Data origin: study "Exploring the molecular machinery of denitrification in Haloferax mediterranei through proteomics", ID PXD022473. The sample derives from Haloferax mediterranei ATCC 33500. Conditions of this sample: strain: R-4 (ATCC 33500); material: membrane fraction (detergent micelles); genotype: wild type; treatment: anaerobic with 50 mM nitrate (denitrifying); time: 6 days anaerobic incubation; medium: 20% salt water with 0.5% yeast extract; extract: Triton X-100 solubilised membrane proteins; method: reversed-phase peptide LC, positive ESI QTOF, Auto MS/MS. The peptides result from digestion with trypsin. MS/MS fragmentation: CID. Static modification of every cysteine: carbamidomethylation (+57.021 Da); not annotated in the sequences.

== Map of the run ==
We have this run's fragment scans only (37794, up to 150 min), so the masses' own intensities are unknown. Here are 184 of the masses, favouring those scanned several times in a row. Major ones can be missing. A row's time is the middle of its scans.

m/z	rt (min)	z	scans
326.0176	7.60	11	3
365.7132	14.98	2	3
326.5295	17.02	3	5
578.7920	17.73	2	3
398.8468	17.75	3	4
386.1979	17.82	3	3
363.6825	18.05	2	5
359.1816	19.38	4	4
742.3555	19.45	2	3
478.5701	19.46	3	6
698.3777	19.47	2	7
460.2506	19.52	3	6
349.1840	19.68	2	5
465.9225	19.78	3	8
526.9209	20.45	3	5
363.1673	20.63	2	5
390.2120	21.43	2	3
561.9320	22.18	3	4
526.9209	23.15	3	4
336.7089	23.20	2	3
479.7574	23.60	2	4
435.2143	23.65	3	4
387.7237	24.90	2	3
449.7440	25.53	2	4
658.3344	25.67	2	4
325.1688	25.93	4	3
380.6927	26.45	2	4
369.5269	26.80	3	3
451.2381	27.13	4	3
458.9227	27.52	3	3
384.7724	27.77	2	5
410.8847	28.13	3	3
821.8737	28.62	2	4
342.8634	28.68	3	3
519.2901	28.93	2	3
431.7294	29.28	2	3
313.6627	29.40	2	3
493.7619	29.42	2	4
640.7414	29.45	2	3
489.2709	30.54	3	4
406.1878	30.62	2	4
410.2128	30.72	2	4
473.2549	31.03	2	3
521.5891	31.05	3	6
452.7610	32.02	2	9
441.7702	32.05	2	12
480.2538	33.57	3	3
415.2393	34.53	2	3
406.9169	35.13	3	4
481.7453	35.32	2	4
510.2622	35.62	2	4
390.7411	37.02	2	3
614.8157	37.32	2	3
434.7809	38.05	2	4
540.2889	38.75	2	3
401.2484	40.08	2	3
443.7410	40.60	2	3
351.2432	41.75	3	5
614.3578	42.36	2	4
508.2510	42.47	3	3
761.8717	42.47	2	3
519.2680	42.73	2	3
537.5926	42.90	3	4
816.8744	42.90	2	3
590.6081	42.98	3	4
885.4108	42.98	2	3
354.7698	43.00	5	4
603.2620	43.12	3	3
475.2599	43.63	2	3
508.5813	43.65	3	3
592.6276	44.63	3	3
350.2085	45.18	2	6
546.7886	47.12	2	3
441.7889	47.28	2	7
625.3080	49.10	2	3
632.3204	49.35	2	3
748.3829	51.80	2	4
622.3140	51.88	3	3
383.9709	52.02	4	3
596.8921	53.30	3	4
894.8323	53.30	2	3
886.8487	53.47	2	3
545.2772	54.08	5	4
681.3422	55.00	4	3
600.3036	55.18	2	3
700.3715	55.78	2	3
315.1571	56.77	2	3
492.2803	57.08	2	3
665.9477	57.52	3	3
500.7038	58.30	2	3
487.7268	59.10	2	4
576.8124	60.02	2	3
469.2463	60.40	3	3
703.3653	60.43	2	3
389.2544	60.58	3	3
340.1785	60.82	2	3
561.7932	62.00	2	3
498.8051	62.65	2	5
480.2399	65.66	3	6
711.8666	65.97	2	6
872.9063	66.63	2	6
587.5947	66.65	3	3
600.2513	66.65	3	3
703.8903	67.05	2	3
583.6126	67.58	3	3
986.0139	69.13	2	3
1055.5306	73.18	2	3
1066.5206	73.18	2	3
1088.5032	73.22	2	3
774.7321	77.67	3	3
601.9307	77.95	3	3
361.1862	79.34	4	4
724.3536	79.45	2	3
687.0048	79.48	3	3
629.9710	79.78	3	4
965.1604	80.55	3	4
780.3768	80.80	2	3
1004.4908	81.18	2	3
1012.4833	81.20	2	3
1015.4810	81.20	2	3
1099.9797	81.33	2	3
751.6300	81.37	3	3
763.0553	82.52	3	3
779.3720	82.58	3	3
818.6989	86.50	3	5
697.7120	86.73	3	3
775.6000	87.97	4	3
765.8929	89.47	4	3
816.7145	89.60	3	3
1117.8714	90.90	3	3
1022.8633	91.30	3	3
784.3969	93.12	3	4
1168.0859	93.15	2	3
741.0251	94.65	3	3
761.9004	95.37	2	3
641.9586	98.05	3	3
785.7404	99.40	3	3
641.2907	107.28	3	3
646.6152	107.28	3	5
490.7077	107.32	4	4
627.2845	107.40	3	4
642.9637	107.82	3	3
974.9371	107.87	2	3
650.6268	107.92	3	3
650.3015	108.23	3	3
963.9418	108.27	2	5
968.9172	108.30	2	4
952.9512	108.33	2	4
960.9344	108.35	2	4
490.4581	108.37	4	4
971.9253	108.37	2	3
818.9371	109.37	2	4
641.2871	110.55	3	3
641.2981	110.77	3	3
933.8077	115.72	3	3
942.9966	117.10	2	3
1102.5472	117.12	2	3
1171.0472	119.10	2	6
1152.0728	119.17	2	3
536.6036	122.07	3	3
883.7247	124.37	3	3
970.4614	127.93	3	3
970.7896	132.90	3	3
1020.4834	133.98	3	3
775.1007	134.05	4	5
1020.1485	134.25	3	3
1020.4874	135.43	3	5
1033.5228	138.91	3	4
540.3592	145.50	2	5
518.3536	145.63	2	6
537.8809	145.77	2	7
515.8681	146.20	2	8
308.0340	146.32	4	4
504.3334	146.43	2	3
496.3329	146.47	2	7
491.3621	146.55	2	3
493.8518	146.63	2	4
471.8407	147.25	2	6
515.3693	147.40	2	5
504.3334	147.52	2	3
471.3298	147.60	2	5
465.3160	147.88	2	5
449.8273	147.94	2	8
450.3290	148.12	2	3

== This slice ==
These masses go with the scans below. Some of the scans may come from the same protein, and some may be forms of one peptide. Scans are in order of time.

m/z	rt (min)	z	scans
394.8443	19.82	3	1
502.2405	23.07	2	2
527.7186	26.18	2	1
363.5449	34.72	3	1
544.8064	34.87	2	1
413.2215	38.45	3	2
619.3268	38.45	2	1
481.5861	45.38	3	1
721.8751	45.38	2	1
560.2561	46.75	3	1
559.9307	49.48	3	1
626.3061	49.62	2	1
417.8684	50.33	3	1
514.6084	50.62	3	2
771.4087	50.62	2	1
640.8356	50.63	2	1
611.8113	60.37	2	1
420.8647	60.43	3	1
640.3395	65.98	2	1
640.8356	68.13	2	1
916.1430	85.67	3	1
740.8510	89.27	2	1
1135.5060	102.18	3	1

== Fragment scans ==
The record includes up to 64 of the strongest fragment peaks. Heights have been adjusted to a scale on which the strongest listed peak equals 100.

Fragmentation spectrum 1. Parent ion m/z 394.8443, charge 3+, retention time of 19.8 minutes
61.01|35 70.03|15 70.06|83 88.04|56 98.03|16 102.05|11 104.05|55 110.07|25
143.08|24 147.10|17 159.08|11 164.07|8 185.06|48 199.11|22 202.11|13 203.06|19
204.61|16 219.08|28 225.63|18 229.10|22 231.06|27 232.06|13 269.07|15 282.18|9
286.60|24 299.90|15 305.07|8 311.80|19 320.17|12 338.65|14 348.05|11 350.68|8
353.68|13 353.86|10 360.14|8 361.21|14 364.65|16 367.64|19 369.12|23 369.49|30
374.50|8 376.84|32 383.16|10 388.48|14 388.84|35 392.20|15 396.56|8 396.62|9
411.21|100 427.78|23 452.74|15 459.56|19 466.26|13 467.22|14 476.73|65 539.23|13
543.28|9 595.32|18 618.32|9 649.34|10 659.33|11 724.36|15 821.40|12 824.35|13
Sequences that fit:
- DDMPEEYRK (confident)
Source protein: 1,2-phenylacetyl-CoA epoxidase subunit A (paaA, I3RB89)
Annotated peaks: 70.06: imm. P | 88.04: a1 | 102.05: imm. E | 104.05: imm. M | 203.06: a2 | 231.06: b2 | 353.68: y5-H2O++ | 388.84: precursor-H2O+++ | 411.21: y6++ | 476.73: y7++ | 595.32: y4 | 724.36: y5 | 821.40: y6

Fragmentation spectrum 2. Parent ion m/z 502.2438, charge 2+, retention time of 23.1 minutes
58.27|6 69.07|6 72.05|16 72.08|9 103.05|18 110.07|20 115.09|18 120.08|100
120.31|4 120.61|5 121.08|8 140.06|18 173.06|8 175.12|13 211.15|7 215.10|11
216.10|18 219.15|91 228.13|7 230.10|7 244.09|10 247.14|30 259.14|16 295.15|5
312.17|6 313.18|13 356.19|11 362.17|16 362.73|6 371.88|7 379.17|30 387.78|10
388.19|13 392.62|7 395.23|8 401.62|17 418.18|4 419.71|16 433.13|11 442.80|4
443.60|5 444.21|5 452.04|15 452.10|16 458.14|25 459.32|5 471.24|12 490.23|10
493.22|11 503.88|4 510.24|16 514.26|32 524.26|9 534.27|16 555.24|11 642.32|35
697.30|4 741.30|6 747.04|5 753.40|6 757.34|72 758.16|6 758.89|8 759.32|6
Sequences that fit:
- FVDGAAMHR (fairly confident)
Source protein: 1,2-phenylacetyl-CoA epoxidase subunit A (paaA, I3RB89)
Annotated peaks: 72.08: imm. V | 110.07: imm. H | 120.08: imm. F | 173.06: internal-DG | 175.12: y1 | 219.15: a2 | 244.09: internal-DGA | 247.14: b2 | 295.15: y2-NH3 | 312.17: y2 | 362.17: b3 | 379.17: y7++ | 419.71: y8-H2O++ | 490.23: b5 | 514.26: y4 | 642.32: y6 | 757.34: y7

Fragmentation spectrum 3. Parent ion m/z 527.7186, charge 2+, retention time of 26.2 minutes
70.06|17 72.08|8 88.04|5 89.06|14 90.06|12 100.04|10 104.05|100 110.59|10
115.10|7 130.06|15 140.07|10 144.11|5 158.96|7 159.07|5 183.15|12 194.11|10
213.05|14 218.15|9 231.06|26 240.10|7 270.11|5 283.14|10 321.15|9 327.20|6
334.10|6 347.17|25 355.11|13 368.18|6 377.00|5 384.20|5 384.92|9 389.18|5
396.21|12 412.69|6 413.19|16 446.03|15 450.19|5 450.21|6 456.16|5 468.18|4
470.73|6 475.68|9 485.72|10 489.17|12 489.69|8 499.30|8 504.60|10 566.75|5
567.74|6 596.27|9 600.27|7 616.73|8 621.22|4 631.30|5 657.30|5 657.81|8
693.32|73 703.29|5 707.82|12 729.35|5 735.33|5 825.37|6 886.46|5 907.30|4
Against scan 1, the neutral mass is about 128.09 Da lighter. Recurring here: that scan's b2. Shifted by that mass, divided by the ion's charge: that scan's y5 to 596.27 (y4 here), y6 to 693.32 (y5 here), y6++ to 347.17 (y5++ here), y7++ to 412.69 (y6++ here).
Sequences that fit:
- DDMPEEYR (fairly confident)
Source protein: 1,2-phenylacetyl-CoA epoxidase subunit A (paaA, I3RB89)
Annotated peaks: 70.06: imm. P | 88.04: a1 | 104.05: imm. M | 231.06: b2 | 321.15: y2-NH3 | 334.10: a3 | 347.17: y5++ | 412.69: y6++ | 596.27: y4 | 693.32: y5

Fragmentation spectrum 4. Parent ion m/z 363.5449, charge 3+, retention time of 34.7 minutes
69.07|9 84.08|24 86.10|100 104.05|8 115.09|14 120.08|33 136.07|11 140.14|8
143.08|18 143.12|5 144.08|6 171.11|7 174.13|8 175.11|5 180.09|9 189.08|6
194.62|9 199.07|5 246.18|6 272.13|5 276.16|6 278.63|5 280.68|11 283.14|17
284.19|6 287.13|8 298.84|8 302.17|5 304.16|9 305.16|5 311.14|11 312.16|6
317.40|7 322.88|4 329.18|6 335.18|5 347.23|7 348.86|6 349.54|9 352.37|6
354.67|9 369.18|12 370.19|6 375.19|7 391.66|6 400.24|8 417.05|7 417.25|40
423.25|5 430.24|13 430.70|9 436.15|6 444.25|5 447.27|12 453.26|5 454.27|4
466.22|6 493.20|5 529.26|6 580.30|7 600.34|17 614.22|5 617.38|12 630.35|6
Sequences that fit:
- AAESLGIK[Carbamyl]TR (fairly confident)
Source protein: 1,2-phenylacetyl-CoA epoxidase subunit A (paaA, I3RB89)
Annotated peaks: 86.10: imm. L/I | 115.09: a2 | 143.08: b2 | 272.13: b3 | 276.16: y2 | 280.68: y4++ | 400.24: y7-H2O++ | 430.24: y3-NH3 | 447.27: y3 | 529.26: b6 | 600.34: y5-NH3 | 617.38: y5

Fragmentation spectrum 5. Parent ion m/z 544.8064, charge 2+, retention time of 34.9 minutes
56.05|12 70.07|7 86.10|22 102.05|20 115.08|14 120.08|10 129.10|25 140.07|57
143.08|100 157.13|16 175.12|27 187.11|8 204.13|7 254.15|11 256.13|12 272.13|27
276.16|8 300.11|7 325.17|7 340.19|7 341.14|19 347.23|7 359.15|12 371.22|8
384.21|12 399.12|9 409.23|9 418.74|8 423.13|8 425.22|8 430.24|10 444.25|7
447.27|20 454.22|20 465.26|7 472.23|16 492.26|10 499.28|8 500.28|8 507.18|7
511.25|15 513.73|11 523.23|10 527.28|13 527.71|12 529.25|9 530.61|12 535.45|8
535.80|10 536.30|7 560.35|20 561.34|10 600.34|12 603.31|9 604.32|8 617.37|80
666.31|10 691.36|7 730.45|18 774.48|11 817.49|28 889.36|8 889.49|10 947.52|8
The same neutral mass as scan 4, at another charge and at about the same time. The peaks in common include scan 4's b2, b3, b6, y2, y3 and y5.
Sequences that fit:
- AAESLGIK[Carbamyl]TR (fairly confident)
Source protein: 1,2-phenylacetyl-CoA epoxidase subunit A (paaA, I3RB89)
Annotated peaks: 86.10: imm. L/I | 102.05: imm. E | 143.08: b2 | 175.12: y1 | 272.13: b3 | 276.16: y2 | 341.14: b4-H2O | 359.15: b4 | 430.24: y3-NH3 | 447.27: y3 | 454.22: b5-H2O | 465.26: y8-NH3++ | 472.23: b5 | 500.28: y9-H2O++ | 511.25: b6-H2O | 529.25: b6 | 535.80: precursor-H2O++ | 536.30: precursor-NH3++ | 560.35: y4 | 600.34: y5-NH3 | 617.37: y5 | 730.45: y6 | 817.49: y7

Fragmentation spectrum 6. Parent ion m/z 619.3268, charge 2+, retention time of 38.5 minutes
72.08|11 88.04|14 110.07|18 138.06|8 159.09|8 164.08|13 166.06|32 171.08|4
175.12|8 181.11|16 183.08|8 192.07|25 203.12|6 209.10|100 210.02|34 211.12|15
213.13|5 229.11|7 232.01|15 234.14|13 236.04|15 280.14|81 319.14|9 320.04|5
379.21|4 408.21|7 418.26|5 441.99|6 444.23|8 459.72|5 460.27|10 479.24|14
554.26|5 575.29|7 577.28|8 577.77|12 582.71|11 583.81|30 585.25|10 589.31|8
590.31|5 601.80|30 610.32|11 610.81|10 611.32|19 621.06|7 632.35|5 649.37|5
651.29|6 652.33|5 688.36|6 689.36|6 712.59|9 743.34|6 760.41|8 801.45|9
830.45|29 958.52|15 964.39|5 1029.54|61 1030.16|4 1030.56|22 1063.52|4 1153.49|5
Sequences that fit:
- AHAQAAVEWVR (confident)
Source protein: 1,2-phenylacetyl-CoA epoxidase subunit A (paaA, I3RB89)
Annotated peaks: 72.08: imm. V | 110.07: imm. H | 159.09: imm. W | 181.11: a2 | 209.10: b2 | 280.14: b3 | 408.21: b4 | 460.27: y3 | 479.24: b5 | 575.29: y10-NH3++ | 583.81: y10++ | 589.31: y4 | 610.32: precursor-H2O++ | 610.81: precursor-NH3++ | 688.36: y5 | 830.45: y7 | 958.52: y8 | 1029.54: y9 | 1063.52: b10

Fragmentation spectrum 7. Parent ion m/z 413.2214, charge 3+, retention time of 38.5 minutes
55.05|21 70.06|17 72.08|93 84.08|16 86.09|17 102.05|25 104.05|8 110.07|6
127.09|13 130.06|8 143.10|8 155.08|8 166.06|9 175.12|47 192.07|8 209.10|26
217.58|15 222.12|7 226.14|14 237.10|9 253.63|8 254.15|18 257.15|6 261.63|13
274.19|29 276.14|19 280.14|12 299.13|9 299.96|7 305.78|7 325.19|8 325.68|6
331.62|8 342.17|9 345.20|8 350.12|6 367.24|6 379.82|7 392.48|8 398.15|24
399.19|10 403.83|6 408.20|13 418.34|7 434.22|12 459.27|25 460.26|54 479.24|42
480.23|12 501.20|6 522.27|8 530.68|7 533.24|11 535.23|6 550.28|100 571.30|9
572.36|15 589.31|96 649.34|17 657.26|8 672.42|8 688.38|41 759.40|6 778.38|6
The same neutral mass as scan 6, at another charge and at about the same time. Shared peaks include scan 6's b2, b3, b4, b5, y3, y4 and y5.
Sequences that fit:
- AHAQAAVEWVR (confident)
Source protein: 1,2-phenylacetyl-CoA epoxidase subunit A (paaA, I3RB89)
Annotated peaks: 72.08: imm. V | 102.05: imm. E | 110.07: imm. H | 175.12: y1 | 209.10: b2 | 222.12: y3-NH3++ | 274.19: y2 | 280.14: b3 | 408.20: b4 | 460.26: y3 | 479.24: b5 | 533.24: b6-NH3 | 550.28: b6 | 571.30: y4-H2O | 589.31: y4 | 649.34: b7 | 688.38: y5 | 778.38: b8

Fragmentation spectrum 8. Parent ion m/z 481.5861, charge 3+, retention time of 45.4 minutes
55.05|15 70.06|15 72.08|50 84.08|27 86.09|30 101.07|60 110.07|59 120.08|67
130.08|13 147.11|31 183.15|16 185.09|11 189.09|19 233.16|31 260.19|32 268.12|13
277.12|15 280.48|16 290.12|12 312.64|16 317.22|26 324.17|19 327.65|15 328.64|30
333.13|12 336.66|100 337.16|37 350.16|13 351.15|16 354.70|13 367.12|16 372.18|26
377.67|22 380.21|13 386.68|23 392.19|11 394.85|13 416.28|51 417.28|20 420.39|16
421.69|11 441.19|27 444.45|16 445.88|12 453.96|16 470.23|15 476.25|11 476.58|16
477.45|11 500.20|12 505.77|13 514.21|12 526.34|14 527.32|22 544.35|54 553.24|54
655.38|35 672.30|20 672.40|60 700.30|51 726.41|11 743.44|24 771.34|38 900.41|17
Sequences that fit:
- SVHNDFAQQVGLK (confident)
Source protein: 1,2-phenylacetyl-CoA epoxidase subunit A (paaA, I3RB89)
Annotated peaks: 72.08: imm. V | 84.08: imm. K-NH3 | 86.09: imm. L/I | 101.07: imm. Q | 110.07: imm. H | 120.08: imm. F | 130.08: y1-NH3 | 147.11: y1 | 260.19: y2 | 268.12: b5-H2O++ | 277.12: b5++ | 317.22: y3 | 324.17: b3 | 416.28: y4 | 441.19: b8-H2O++ | 514.21: internal-HNDF | 527.32: y5-NH3 | 544.35: y5 | 553.24: b5 | 655.38: y6-NH3 | 672.40: y6 | 700.30: b6 | 726.41: y7-NH3 | 743.44: y7 | 771.34: b7

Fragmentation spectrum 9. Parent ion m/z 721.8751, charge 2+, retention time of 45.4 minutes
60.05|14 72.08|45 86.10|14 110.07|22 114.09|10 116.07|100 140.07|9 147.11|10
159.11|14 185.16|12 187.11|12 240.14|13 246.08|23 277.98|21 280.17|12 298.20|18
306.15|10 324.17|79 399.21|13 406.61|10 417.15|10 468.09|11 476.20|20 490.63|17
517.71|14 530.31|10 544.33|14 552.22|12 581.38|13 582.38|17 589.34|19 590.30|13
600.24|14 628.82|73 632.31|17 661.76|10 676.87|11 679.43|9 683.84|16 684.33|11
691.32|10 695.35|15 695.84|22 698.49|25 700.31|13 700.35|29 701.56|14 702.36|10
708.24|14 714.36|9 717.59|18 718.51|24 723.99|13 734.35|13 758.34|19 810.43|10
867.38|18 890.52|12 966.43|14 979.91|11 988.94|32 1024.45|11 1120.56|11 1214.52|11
Sequences that fit:
- SVHNDFAQQVGLK (fairly confident)
Source protein: 1,2-phenylacetyl-CoA epoxidase subunit A (paaA, I3RB89)
Annotated peaks: 72.08: imm. V | 86.10: imm. L/I | 110.07: imm. H | 159.11: a2 | 187.11: b2 | 324.17: b3 | 628.82: y11++ | 700.31: b6

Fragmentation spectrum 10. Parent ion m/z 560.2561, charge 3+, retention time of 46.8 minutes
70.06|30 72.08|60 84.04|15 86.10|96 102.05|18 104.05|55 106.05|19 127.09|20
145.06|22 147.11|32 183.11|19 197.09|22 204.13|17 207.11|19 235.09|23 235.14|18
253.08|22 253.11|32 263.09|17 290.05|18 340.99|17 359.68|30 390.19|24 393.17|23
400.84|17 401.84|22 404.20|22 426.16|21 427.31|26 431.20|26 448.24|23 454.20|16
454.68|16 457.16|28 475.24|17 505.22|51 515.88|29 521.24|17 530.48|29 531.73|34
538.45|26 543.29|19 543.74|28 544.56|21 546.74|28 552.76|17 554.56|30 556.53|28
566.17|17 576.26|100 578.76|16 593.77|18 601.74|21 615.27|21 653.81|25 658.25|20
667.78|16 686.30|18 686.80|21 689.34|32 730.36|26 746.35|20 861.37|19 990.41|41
Sequences that fit:
- TRDEMLDELAN[Deamidated]GEGK (confident)
Source protein: 1,2-phenylacetyl-CoA epoxidase subunit A (paaA, I3RB89)
Annotated peaks: 86.10: imm. L/I | 102.05: imm. E | 104.05: imm. M | 147.11: y1 | 204.13: y2 | 390.19: y4 | 505.22: y5 | 543.74: b9-NH3++ | 576.26: y6 | 578.76: b10-H2O++ | 689.34: y7 | 746.35: b6 | 861.37: b7 | 990.41: b8

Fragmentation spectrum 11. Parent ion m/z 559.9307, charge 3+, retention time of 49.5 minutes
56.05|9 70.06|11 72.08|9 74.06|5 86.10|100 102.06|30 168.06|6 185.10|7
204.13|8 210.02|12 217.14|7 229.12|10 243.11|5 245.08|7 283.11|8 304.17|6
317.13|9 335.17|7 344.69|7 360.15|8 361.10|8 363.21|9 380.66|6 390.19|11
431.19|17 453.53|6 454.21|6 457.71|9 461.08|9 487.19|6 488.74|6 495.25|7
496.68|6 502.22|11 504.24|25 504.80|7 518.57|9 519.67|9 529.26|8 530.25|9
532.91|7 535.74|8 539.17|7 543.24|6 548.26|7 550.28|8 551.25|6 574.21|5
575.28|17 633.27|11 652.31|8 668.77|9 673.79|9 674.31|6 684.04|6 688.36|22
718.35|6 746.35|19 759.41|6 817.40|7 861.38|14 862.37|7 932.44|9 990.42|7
Compared with scan 10, the neutral mass is about 0.98 Da lighter. Shared peaks include that scan's b6, b7, b8 and y4. Shifted by that mass: scan 10's y5 to 504.24, y6 to 575.28, y7 to 688.36.
Sequences that fit:
- TRDEMLDELANGEGK (confident)
Source protein: 1,2-phenylacetyl-CoA epoxidase subunit A (paaA, I3RB89)
Annotated peaks: 86.10: imm. L/I | 102.06: imm. E | 229.12: internal-LD | 243.11: internal-ANG | 344.69: y7++ | 390.19: y4 | 431.19: b7++ | 457.71: y9-H2O++ | 487.19: b8-NH3++ | 502.22: b4 | 504.24: y5 | 543.24: b9-H2O++ | 575.28: y6 | 633.27: b5 | 688.36: y7 | 746.35: b6 | 817.40: y8 | 861.38: b7 | 932.44: y9 | 990.42: b8

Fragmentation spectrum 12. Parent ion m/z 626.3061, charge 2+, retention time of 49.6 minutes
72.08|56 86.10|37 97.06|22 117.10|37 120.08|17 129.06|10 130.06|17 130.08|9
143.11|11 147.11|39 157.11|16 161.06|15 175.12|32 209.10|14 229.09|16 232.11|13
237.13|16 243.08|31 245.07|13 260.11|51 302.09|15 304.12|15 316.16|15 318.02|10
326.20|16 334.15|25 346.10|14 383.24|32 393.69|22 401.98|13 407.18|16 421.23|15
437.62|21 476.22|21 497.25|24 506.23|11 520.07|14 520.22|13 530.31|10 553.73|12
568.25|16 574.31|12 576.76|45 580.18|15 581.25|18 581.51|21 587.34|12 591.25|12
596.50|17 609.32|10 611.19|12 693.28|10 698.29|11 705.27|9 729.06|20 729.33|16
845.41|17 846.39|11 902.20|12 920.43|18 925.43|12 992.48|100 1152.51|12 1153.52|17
Sequences that fit:
- VCFEEGFHVK (fairly confident)
Source protein: 1,2-phenylacetyl-CoA epoxidase subunit A (paaA, I3RB89)
Annotated peaks: 72.08: imm. V | 120.08: imm. F | 147.11: y1 | 232.11: a2 | 260.11: b2 | 383.24: y3 | 407.18: b3 | 530.31: y4 | 568.25: y9-NH3++ | 576.76: y9++ | 587.34: y5 | 845.41: y7 | 992.48: y8 | 1152.51: y9

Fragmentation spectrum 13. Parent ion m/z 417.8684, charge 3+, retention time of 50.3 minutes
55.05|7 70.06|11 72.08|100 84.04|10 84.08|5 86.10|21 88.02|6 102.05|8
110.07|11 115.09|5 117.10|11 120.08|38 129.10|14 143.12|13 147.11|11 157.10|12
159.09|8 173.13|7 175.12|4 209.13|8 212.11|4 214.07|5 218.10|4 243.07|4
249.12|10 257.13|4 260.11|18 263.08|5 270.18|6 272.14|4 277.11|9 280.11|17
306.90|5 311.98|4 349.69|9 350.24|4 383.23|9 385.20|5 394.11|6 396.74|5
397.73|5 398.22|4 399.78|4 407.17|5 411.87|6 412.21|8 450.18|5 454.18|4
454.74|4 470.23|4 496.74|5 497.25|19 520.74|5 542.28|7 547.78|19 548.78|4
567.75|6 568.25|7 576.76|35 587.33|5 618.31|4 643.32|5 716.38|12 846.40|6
Same neutral mass as scan 12, at another charge. Recurring here: that scan's b2, b3, y1, y3, y5 and y9++.
Sequences that fit:
- VCFEEGFHVK (confident)
Source protein: 1,2-phenylacetyl-CoA epoxidase subunit A (paaA, I3RB89)
Annotated peaks: 72.08: imm. V | 84.04: imm. E-H2O | 84.08: imm. K-NH3 | 102.05: imm. E | 110.07: imm. H | 120.08: imm. F | 129.10: y1-H2O | 147.11: y1 | 260.11: b2 | 349.69: y6-H2O++ | 383.23: y3 | 407.17: b3 | 411.87: precursor-H2O+++ | 412.21: precursor-H2O+++ M+1 | 496.74: y8++ | 567.75: y9-H2O++ | 568.25: y9-NH3++ | 576.76: y9++ | 587.33: y5 | 716.38: y6

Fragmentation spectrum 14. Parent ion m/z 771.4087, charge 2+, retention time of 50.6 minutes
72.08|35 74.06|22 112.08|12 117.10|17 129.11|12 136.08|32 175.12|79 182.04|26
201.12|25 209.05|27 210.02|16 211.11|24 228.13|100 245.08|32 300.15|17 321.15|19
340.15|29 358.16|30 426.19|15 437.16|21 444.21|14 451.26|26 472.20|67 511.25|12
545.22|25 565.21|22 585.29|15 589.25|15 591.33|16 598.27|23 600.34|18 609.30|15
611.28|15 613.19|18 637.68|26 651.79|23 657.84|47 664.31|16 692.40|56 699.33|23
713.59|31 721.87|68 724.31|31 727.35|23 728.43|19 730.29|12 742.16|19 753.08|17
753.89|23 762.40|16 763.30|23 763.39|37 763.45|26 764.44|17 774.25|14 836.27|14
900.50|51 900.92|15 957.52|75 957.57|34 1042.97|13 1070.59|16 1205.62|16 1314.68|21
Sequences that fit:
- VQDEIGHAQLLYR (confident)
Source protein: 1,2-phenylacetyl-CoA epoxidase subunit A (paaA, I3RB89)
Annotated peaks: 72.08: imm. V | 129.11: imm. R | 136.08: imm. Y | 175.12: y1 | 211.11: b2-NH3 | 228.13: b2 | 245.08: internal-DE | 300.15: internal-EIG | 321.15: y2-NH3 | 444.21: a4 | 472.20: b4 | 585.29: b5 | 591.33: y10-H2O++ | 600.34: y10++ | 657.84: y11++ | 692.40: y5 | 721.87: y12++ | 762.40: precursor-H2O++ | 763.45: y6 | 900.50: y7 | 957.52: y8 | 1070.59: y9 | 1314.68: y11

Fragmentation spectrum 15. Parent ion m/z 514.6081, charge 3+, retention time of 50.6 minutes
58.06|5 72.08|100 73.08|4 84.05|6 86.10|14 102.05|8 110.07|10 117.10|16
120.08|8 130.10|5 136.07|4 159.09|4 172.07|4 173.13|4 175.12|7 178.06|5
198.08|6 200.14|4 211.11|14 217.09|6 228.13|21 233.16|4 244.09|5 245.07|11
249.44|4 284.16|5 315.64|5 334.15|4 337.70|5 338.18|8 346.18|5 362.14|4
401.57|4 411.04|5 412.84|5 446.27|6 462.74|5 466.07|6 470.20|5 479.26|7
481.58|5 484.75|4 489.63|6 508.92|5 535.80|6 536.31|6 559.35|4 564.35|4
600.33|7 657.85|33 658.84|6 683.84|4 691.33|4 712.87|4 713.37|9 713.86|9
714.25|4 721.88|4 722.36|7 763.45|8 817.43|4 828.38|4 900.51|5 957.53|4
Same neutral mass as scan 14, at another charge and at about the same time. The peaks in common include that scan's b2, y1, y6, y7, y8, y10++, y11++ and y12++.
Sequences that fit:
- VQDEIGHAQLLYR (confident)
Source protein: 1,2-phenylacetyl-CoA epoxidase subunit A (paaA, I3RB89)
Annotated peaks: 72.08: imm. V | 84.05: imm. E-H2O | 86.10: imm. L/I | 110.07: imm. H | 175.12: y1 | 200.14: a2 | 211.11: b2-NH3 | 228.13: b2 | 244.09: internal-QD | 338.18: y2 | 479.26: y8++ | 481.58: y12+++ | 535.80: y9++ | 564.35: y4 | 600.33: y10++ | 657.85: y11++ | 712.87: y12-H2O++ | 713.37: y12-NH3++ | 721.88: y12++ | 763.45: y6 | 900.51: y7 | 957.53: y8

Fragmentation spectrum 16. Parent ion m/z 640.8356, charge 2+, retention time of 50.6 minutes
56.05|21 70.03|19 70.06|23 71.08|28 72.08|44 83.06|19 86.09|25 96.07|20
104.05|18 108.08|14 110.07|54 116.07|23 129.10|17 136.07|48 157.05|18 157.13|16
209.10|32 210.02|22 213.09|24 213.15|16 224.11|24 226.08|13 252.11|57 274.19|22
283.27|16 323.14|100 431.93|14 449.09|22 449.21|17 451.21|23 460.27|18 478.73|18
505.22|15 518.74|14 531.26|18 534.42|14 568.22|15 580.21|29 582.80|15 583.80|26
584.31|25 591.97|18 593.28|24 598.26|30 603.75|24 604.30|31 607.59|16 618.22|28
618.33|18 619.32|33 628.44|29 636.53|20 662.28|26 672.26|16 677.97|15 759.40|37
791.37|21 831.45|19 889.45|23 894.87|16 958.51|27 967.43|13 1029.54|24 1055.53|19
Relative to scan 7, this peptide measures about 43.01 Da heavier. The peaks in common include that scan's y2 and y3. Moved by the same mass: that scan's b2 to 252.11, b4 to 451.21, b6 to 593.28.
Sequences that fit:
- [Carbamyl]-AHAQAAVEWVR (fairly confident)
Source protein: 1,2-phenylacetyl-CoA epoxidase subunit A (paaA, I3RB89)
Annotated peaks: 72.08: imm. V | 110.07: imm. H | 224.11: a2 | 252.11: b2 | 274.19: y2 | 323.14: b3 | 451.21: b4 | 460.27: y3 | 505.22: b5-NH3 | 583.80: y10++ | 593.28: b6 | 958.51: y8 | 1029.54: y9

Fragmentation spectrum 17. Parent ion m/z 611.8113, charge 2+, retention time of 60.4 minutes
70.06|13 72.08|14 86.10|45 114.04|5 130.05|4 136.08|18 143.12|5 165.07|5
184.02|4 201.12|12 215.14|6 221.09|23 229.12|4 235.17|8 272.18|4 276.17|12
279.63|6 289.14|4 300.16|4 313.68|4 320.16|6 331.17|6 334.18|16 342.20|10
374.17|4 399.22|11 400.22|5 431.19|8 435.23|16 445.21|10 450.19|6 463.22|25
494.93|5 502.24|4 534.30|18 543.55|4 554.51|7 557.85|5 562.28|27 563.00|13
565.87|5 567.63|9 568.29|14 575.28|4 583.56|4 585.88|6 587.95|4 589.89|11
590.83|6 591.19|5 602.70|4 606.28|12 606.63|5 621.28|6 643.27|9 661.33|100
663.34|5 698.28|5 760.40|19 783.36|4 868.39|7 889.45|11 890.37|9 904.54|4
Sequences that fit:
- YGLEVPEYPR (confident)
Source protein: 1,2-phenylacetyl-CoA epoxidase subunit A (paaA, I3RB89)
Annotated peaks: 72.08: imm. V | 86.10: imm. L/I | 136.08: imm. Y | 221.09: b2 | 229.12: internal-EV | 300.16: internal-GLE | 331.17: y5++ | 334.18: b3 | 342.20: internal-LEV | 399.22: internal-GLEV | 435.23: y3 | 445.21: b4-H2O | 463.22: b4 | 562.28: b5 | 661.33: y5 | 760.40: y6 | 889.45: y7

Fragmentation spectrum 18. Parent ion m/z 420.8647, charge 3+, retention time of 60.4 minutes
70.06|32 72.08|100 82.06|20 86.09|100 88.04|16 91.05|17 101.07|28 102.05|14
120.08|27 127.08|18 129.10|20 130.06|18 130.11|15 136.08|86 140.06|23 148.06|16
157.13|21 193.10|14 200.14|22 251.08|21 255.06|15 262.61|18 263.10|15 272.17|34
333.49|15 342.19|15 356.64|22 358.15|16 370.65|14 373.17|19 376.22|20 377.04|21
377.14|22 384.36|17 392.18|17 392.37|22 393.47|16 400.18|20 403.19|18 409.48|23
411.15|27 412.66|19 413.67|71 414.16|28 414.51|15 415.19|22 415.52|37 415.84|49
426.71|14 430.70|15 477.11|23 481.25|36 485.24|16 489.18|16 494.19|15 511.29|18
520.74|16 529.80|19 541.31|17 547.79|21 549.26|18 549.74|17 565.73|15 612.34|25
Sequences that fit: unassigned

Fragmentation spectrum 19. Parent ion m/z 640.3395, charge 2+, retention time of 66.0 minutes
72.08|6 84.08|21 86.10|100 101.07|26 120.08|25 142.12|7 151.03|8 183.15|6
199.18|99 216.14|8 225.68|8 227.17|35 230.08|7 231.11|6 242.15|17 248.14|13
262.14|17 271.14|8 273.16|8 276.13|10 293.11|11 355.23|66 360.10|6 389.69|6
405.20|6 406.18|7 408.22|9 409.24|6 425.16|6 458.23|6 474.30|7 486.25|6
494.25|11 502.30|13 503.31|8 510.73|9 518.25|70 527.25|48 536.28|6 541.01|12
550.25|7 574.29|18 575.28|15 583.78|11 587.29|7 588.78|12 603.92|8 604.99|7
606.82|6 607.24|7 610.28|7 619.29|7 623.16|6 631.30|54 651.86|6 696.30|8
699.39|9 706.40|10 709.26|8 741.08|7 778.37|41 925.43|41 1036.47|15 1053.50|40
Sequences that fit:
- IIQFFGPTNDK (confident)
Source protein: 1,2-phenylacetyl-CoA epoxidase subunit A (paaA, I3RB89)
Annotated peaks: 84.08: imm. K-NH3 | 86.10: imm. L/I | 101.07: imm. Q | 120.08: imm. F | 199.18: a2 | 227.17: b2 | 230.08: internal-ND | 242.15: internal-IQ | 262.14: y2 | 355.23: b3 | 389.69: y7++ | 502.30: b4 | 518.25: y9-H2O++ | 527.25: y9++ | 574.29: y5 | 575.28: y10-NH3++ | 631.30: y6 | 706.40: b6 | 778.37: y7 | 925.43: y8 | 1036.47: y9-NH3 | 1053.50: y9

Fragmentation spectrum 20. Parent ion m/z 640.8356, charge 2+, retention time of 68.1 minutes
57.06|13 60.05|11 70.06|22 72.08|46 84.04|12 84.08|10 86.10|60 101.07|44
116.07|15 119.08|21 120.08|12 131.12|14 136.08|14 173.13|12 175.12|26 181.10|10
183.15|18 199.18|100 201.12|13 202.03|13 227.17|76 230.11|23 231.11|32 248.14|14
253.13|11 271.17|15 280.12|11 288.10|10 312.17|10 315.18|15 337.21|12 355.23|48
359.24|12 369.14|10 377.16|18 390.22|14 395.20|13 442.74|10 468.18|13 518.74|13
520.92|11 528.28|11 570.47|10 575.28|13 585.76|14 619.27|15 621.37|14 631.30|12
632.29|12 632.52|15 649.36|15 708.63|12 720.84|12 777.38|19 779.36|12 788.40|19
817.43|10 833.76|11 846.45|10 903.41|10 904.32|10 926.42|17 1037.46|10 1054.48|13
Compared with scan 19, the neutral mass is about 0.99 Da heavier. Shared peaks include that scan's b2 and b3. Moved by the same mass: that scan's y6 to 632.29, y7 to 779.36, y8 to 926.42, y9 to 1054.48.
Sequences that fit:
- IIQFFGPTN[Deamidated]DK (leaning)
Source protein: 1,2-phenylacetyl-CoA epoxidase subunit A (paaA, I3RB89), if the peptide is right
Annotated peaks: 70.06: imm. P | 84.04: imm. Q-NH3 | 84.08: imm. K-NH3 | 86.10: imm. L/I | 101.07: imm. Q | 120.08: imm. F | 199.18: a2 | 227.17: b2 | 355.23: b3 | 377.16: y3 | 518.74: y9-H2O++ | 575.28: y10-H2O++ | 632.29: y6 | 649.36: b5 | 779.36: y7 | 926.42: y8 | 1037.46: y9-NH3 | 1054.48: y9

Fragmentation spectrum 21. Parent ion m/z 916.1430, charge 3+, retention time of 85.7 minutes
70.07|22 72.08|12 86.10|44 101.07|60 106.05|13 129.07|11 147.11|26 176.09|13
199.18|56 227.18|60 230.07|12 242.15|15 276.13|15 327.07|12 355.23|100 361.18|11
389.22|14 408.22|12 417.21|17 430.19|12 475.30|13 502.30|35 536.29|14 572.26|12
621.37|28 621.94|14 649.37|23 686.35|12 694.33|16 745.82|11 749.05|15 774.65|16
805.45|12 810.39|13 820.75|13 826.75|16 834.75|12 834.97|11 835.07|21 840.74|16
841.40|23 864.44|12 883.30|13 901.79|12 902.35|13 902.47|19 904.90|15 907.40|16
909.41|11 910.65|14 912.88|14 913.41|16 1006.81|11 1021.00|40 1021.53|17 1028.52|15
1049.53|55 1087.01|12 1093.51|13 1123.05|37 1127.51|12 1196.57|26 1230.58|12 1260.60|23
Sequences that fit:
- IIQFFGPTNDKSVHNDFAQQVGLK[Carbamyl] (doubtful)
- IIQFFGPTNDK[Carbamyl]SVHNDFAQQVGLK (doubtful)
The site of the modification is ambiguous.
Source protein: 1,2-phenylacetyl-CoA epoxidase subunit A (paaA, I3RB89), if the peptide is right
Annotated peaks for the first candidate: 70.07: imm. P | 72.08: imm. V | 86.10: imm. L/I | 101.07: imm. Q | 199.18: a2 | 227.18: b2 | 355.23: b3 | 389.22: internal-IQF | 502.30: b4 | 649.37: b5 | 840.74: y22+++ | 841.40: b15-NH3++ | 1021.00: y18++ | 1049.53: y19++ | 1123.05: y20++ | 1196.57: y21++ | 1260.60: y22++

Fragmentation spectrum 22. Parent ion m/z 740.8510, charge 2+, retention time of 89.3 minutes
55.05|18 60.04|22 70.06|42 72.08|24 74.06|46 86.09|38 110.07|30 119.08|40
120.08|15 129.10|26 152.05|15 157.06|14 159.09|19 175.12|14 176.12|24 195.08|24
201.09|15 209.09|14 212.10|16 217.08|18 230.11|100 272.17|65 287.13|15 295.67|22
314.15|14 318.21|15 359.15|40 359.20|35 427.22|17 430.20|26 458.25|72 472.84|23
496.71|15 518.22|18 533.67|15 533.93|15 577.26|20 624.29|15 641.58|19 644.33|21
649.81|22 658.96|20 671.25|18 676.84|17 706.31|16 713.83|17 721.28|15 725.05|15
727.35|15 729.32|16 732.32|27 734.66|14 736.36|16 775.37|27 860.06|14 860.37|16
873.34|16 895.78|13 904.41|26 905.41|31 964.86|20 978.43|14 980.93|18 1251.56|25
Sequences that fit:
- TQEAFEMWWPR (fairly confident)
Source protein: 1,2-phenylacetyl-CoA epoxidase subunit A (paaA, I3RB89)
Annotated peaks: 70.06: imm. P | 74.06: a1 | 120.08: imm. F | 159.09: imm. W | 175.12: y1 | 201.09: internal-EA | 212.10: b2-H2O | 230.11: b2 | 272.17: y2 | 359.15: b3 | 430.20: b4 | 458.25: y3 | 577.26: b5 | 644.33: y4 | 706.31: b6 | 732.32: precursor-NH3++ | 775.37: y5 | 904.41: y6 | 1251.56: y9

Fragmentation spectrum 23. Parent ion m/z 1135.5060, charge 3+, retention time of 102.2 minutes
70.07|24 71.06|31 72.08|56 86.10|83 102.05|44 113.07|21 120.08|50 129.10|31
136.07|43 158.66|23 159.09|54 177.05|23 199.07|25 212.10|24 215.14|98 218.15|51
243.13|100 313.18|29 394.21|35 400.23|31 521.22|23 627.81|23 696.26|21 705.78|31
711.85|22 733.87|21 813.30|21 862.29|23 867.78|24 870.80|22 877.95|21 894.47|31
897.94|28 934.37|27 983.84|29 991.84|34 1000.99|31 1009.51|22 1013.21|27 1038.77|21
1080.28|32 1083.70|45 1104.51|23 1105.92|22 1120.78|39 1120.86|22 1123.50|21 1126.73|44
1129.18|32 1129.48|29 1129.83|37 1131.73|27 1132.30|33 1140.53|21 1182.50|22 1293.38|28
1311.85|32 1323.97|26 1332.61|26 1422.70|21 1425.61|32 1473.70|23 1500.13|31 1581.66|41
Sequences that fit:
- IEYDEDEDTYHVNEDDLNWDEFWTIAK (fairly confident)
Source protein: 1,2-phenylacetyl-CoA epoxidase subunit A (paaA, I3RB89)
Annotated peaks: 72.08: imm. V | 86.10: imm. L/I | 102.05: imm. E | 120.08: imm. F | 136.07: imm. Y | 159.09: imm. W | 215.14: a2 | 218.15: y2 | 243.13: b2 | 521.22: b4 | 705.78: b11++ | 711.85: y11++ | 894.47: y7 | 934.37: b15++ | 1009.51: y8 | 1129.48: precursor-H2O+++ | 1422.70: y11 | 1500.13: y24++ | 1581.66: y25++

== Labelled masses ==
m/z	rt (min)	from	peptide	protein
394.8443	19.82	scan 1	DDMPEEYRK	paaA
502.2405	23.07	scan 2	FVDGAAMHR	paaA
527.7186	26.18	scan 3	DDMPEEYR	paaA
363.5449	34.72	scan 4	AAESLGIK[Carbamyl]TR	paaA
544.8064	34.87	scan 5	AAESLGIK[Carbamyl]TR	paaA
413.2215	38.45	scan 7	AHAQAAVEWVR	paaA
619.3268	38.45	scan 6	AHAQAAVEWVR	paaA
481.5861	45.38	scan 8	SVHNDFAQQVGLK	paaA
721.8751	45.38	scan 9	SVHNDFAQQVGLK	paaA
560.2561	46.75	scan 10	TRDEMLDELAN[Deamidated]GEGK	paaA
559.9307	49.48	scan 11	TRDEMLDELANGEGK	paaA
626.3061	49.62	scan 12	VCFEEGFHVK	paaA
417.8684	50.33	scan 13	VCFEEGFHVK	paaA
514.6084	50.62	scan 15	VQDEIGHAQLLYR	paaA
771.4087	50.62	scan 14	VQDEIGHAQLLYR	paaA
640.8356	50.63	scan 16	[Carbamyl]-AHAQAAVEWVR	paaA
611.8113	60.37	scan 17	YGLEVPEYPR	paaA
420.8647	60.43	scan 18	unassigned	-
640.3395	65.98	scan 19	IIQFFGPTNDK	paaA
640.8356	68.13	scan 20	IIQFFGPTN[Deamidated]DK (uncertain)	paaA, if the peptide is right
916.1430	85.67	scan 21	IIQFFGPTNDKSVHNDFAQQVGLK[Carbamyl] (only a guess)	paaA, if the peptide is right
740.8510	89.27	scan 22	TQEAFEMWWPR	paaA
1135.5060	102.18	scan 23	IEYDEDEDTYHVNEDDLNWDEFWTIAK	paaA

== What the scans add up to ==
- Scans 1, 2, 3, 4, 5, 6, 7, 8, 9, 10, 11, 12, 13, 14, 15, 16, 17, 19, 22 and 23: 13 peptides of 1,2-phenylacetyl-CoA epoxidase subunit A (paaA, I3RB89). These scans cover residues 19-27, 67-102, 123-131, 150-159, 179-213, 235-271 and 285-295 of its 314 residues. Scans 20 and 21 may belong here too.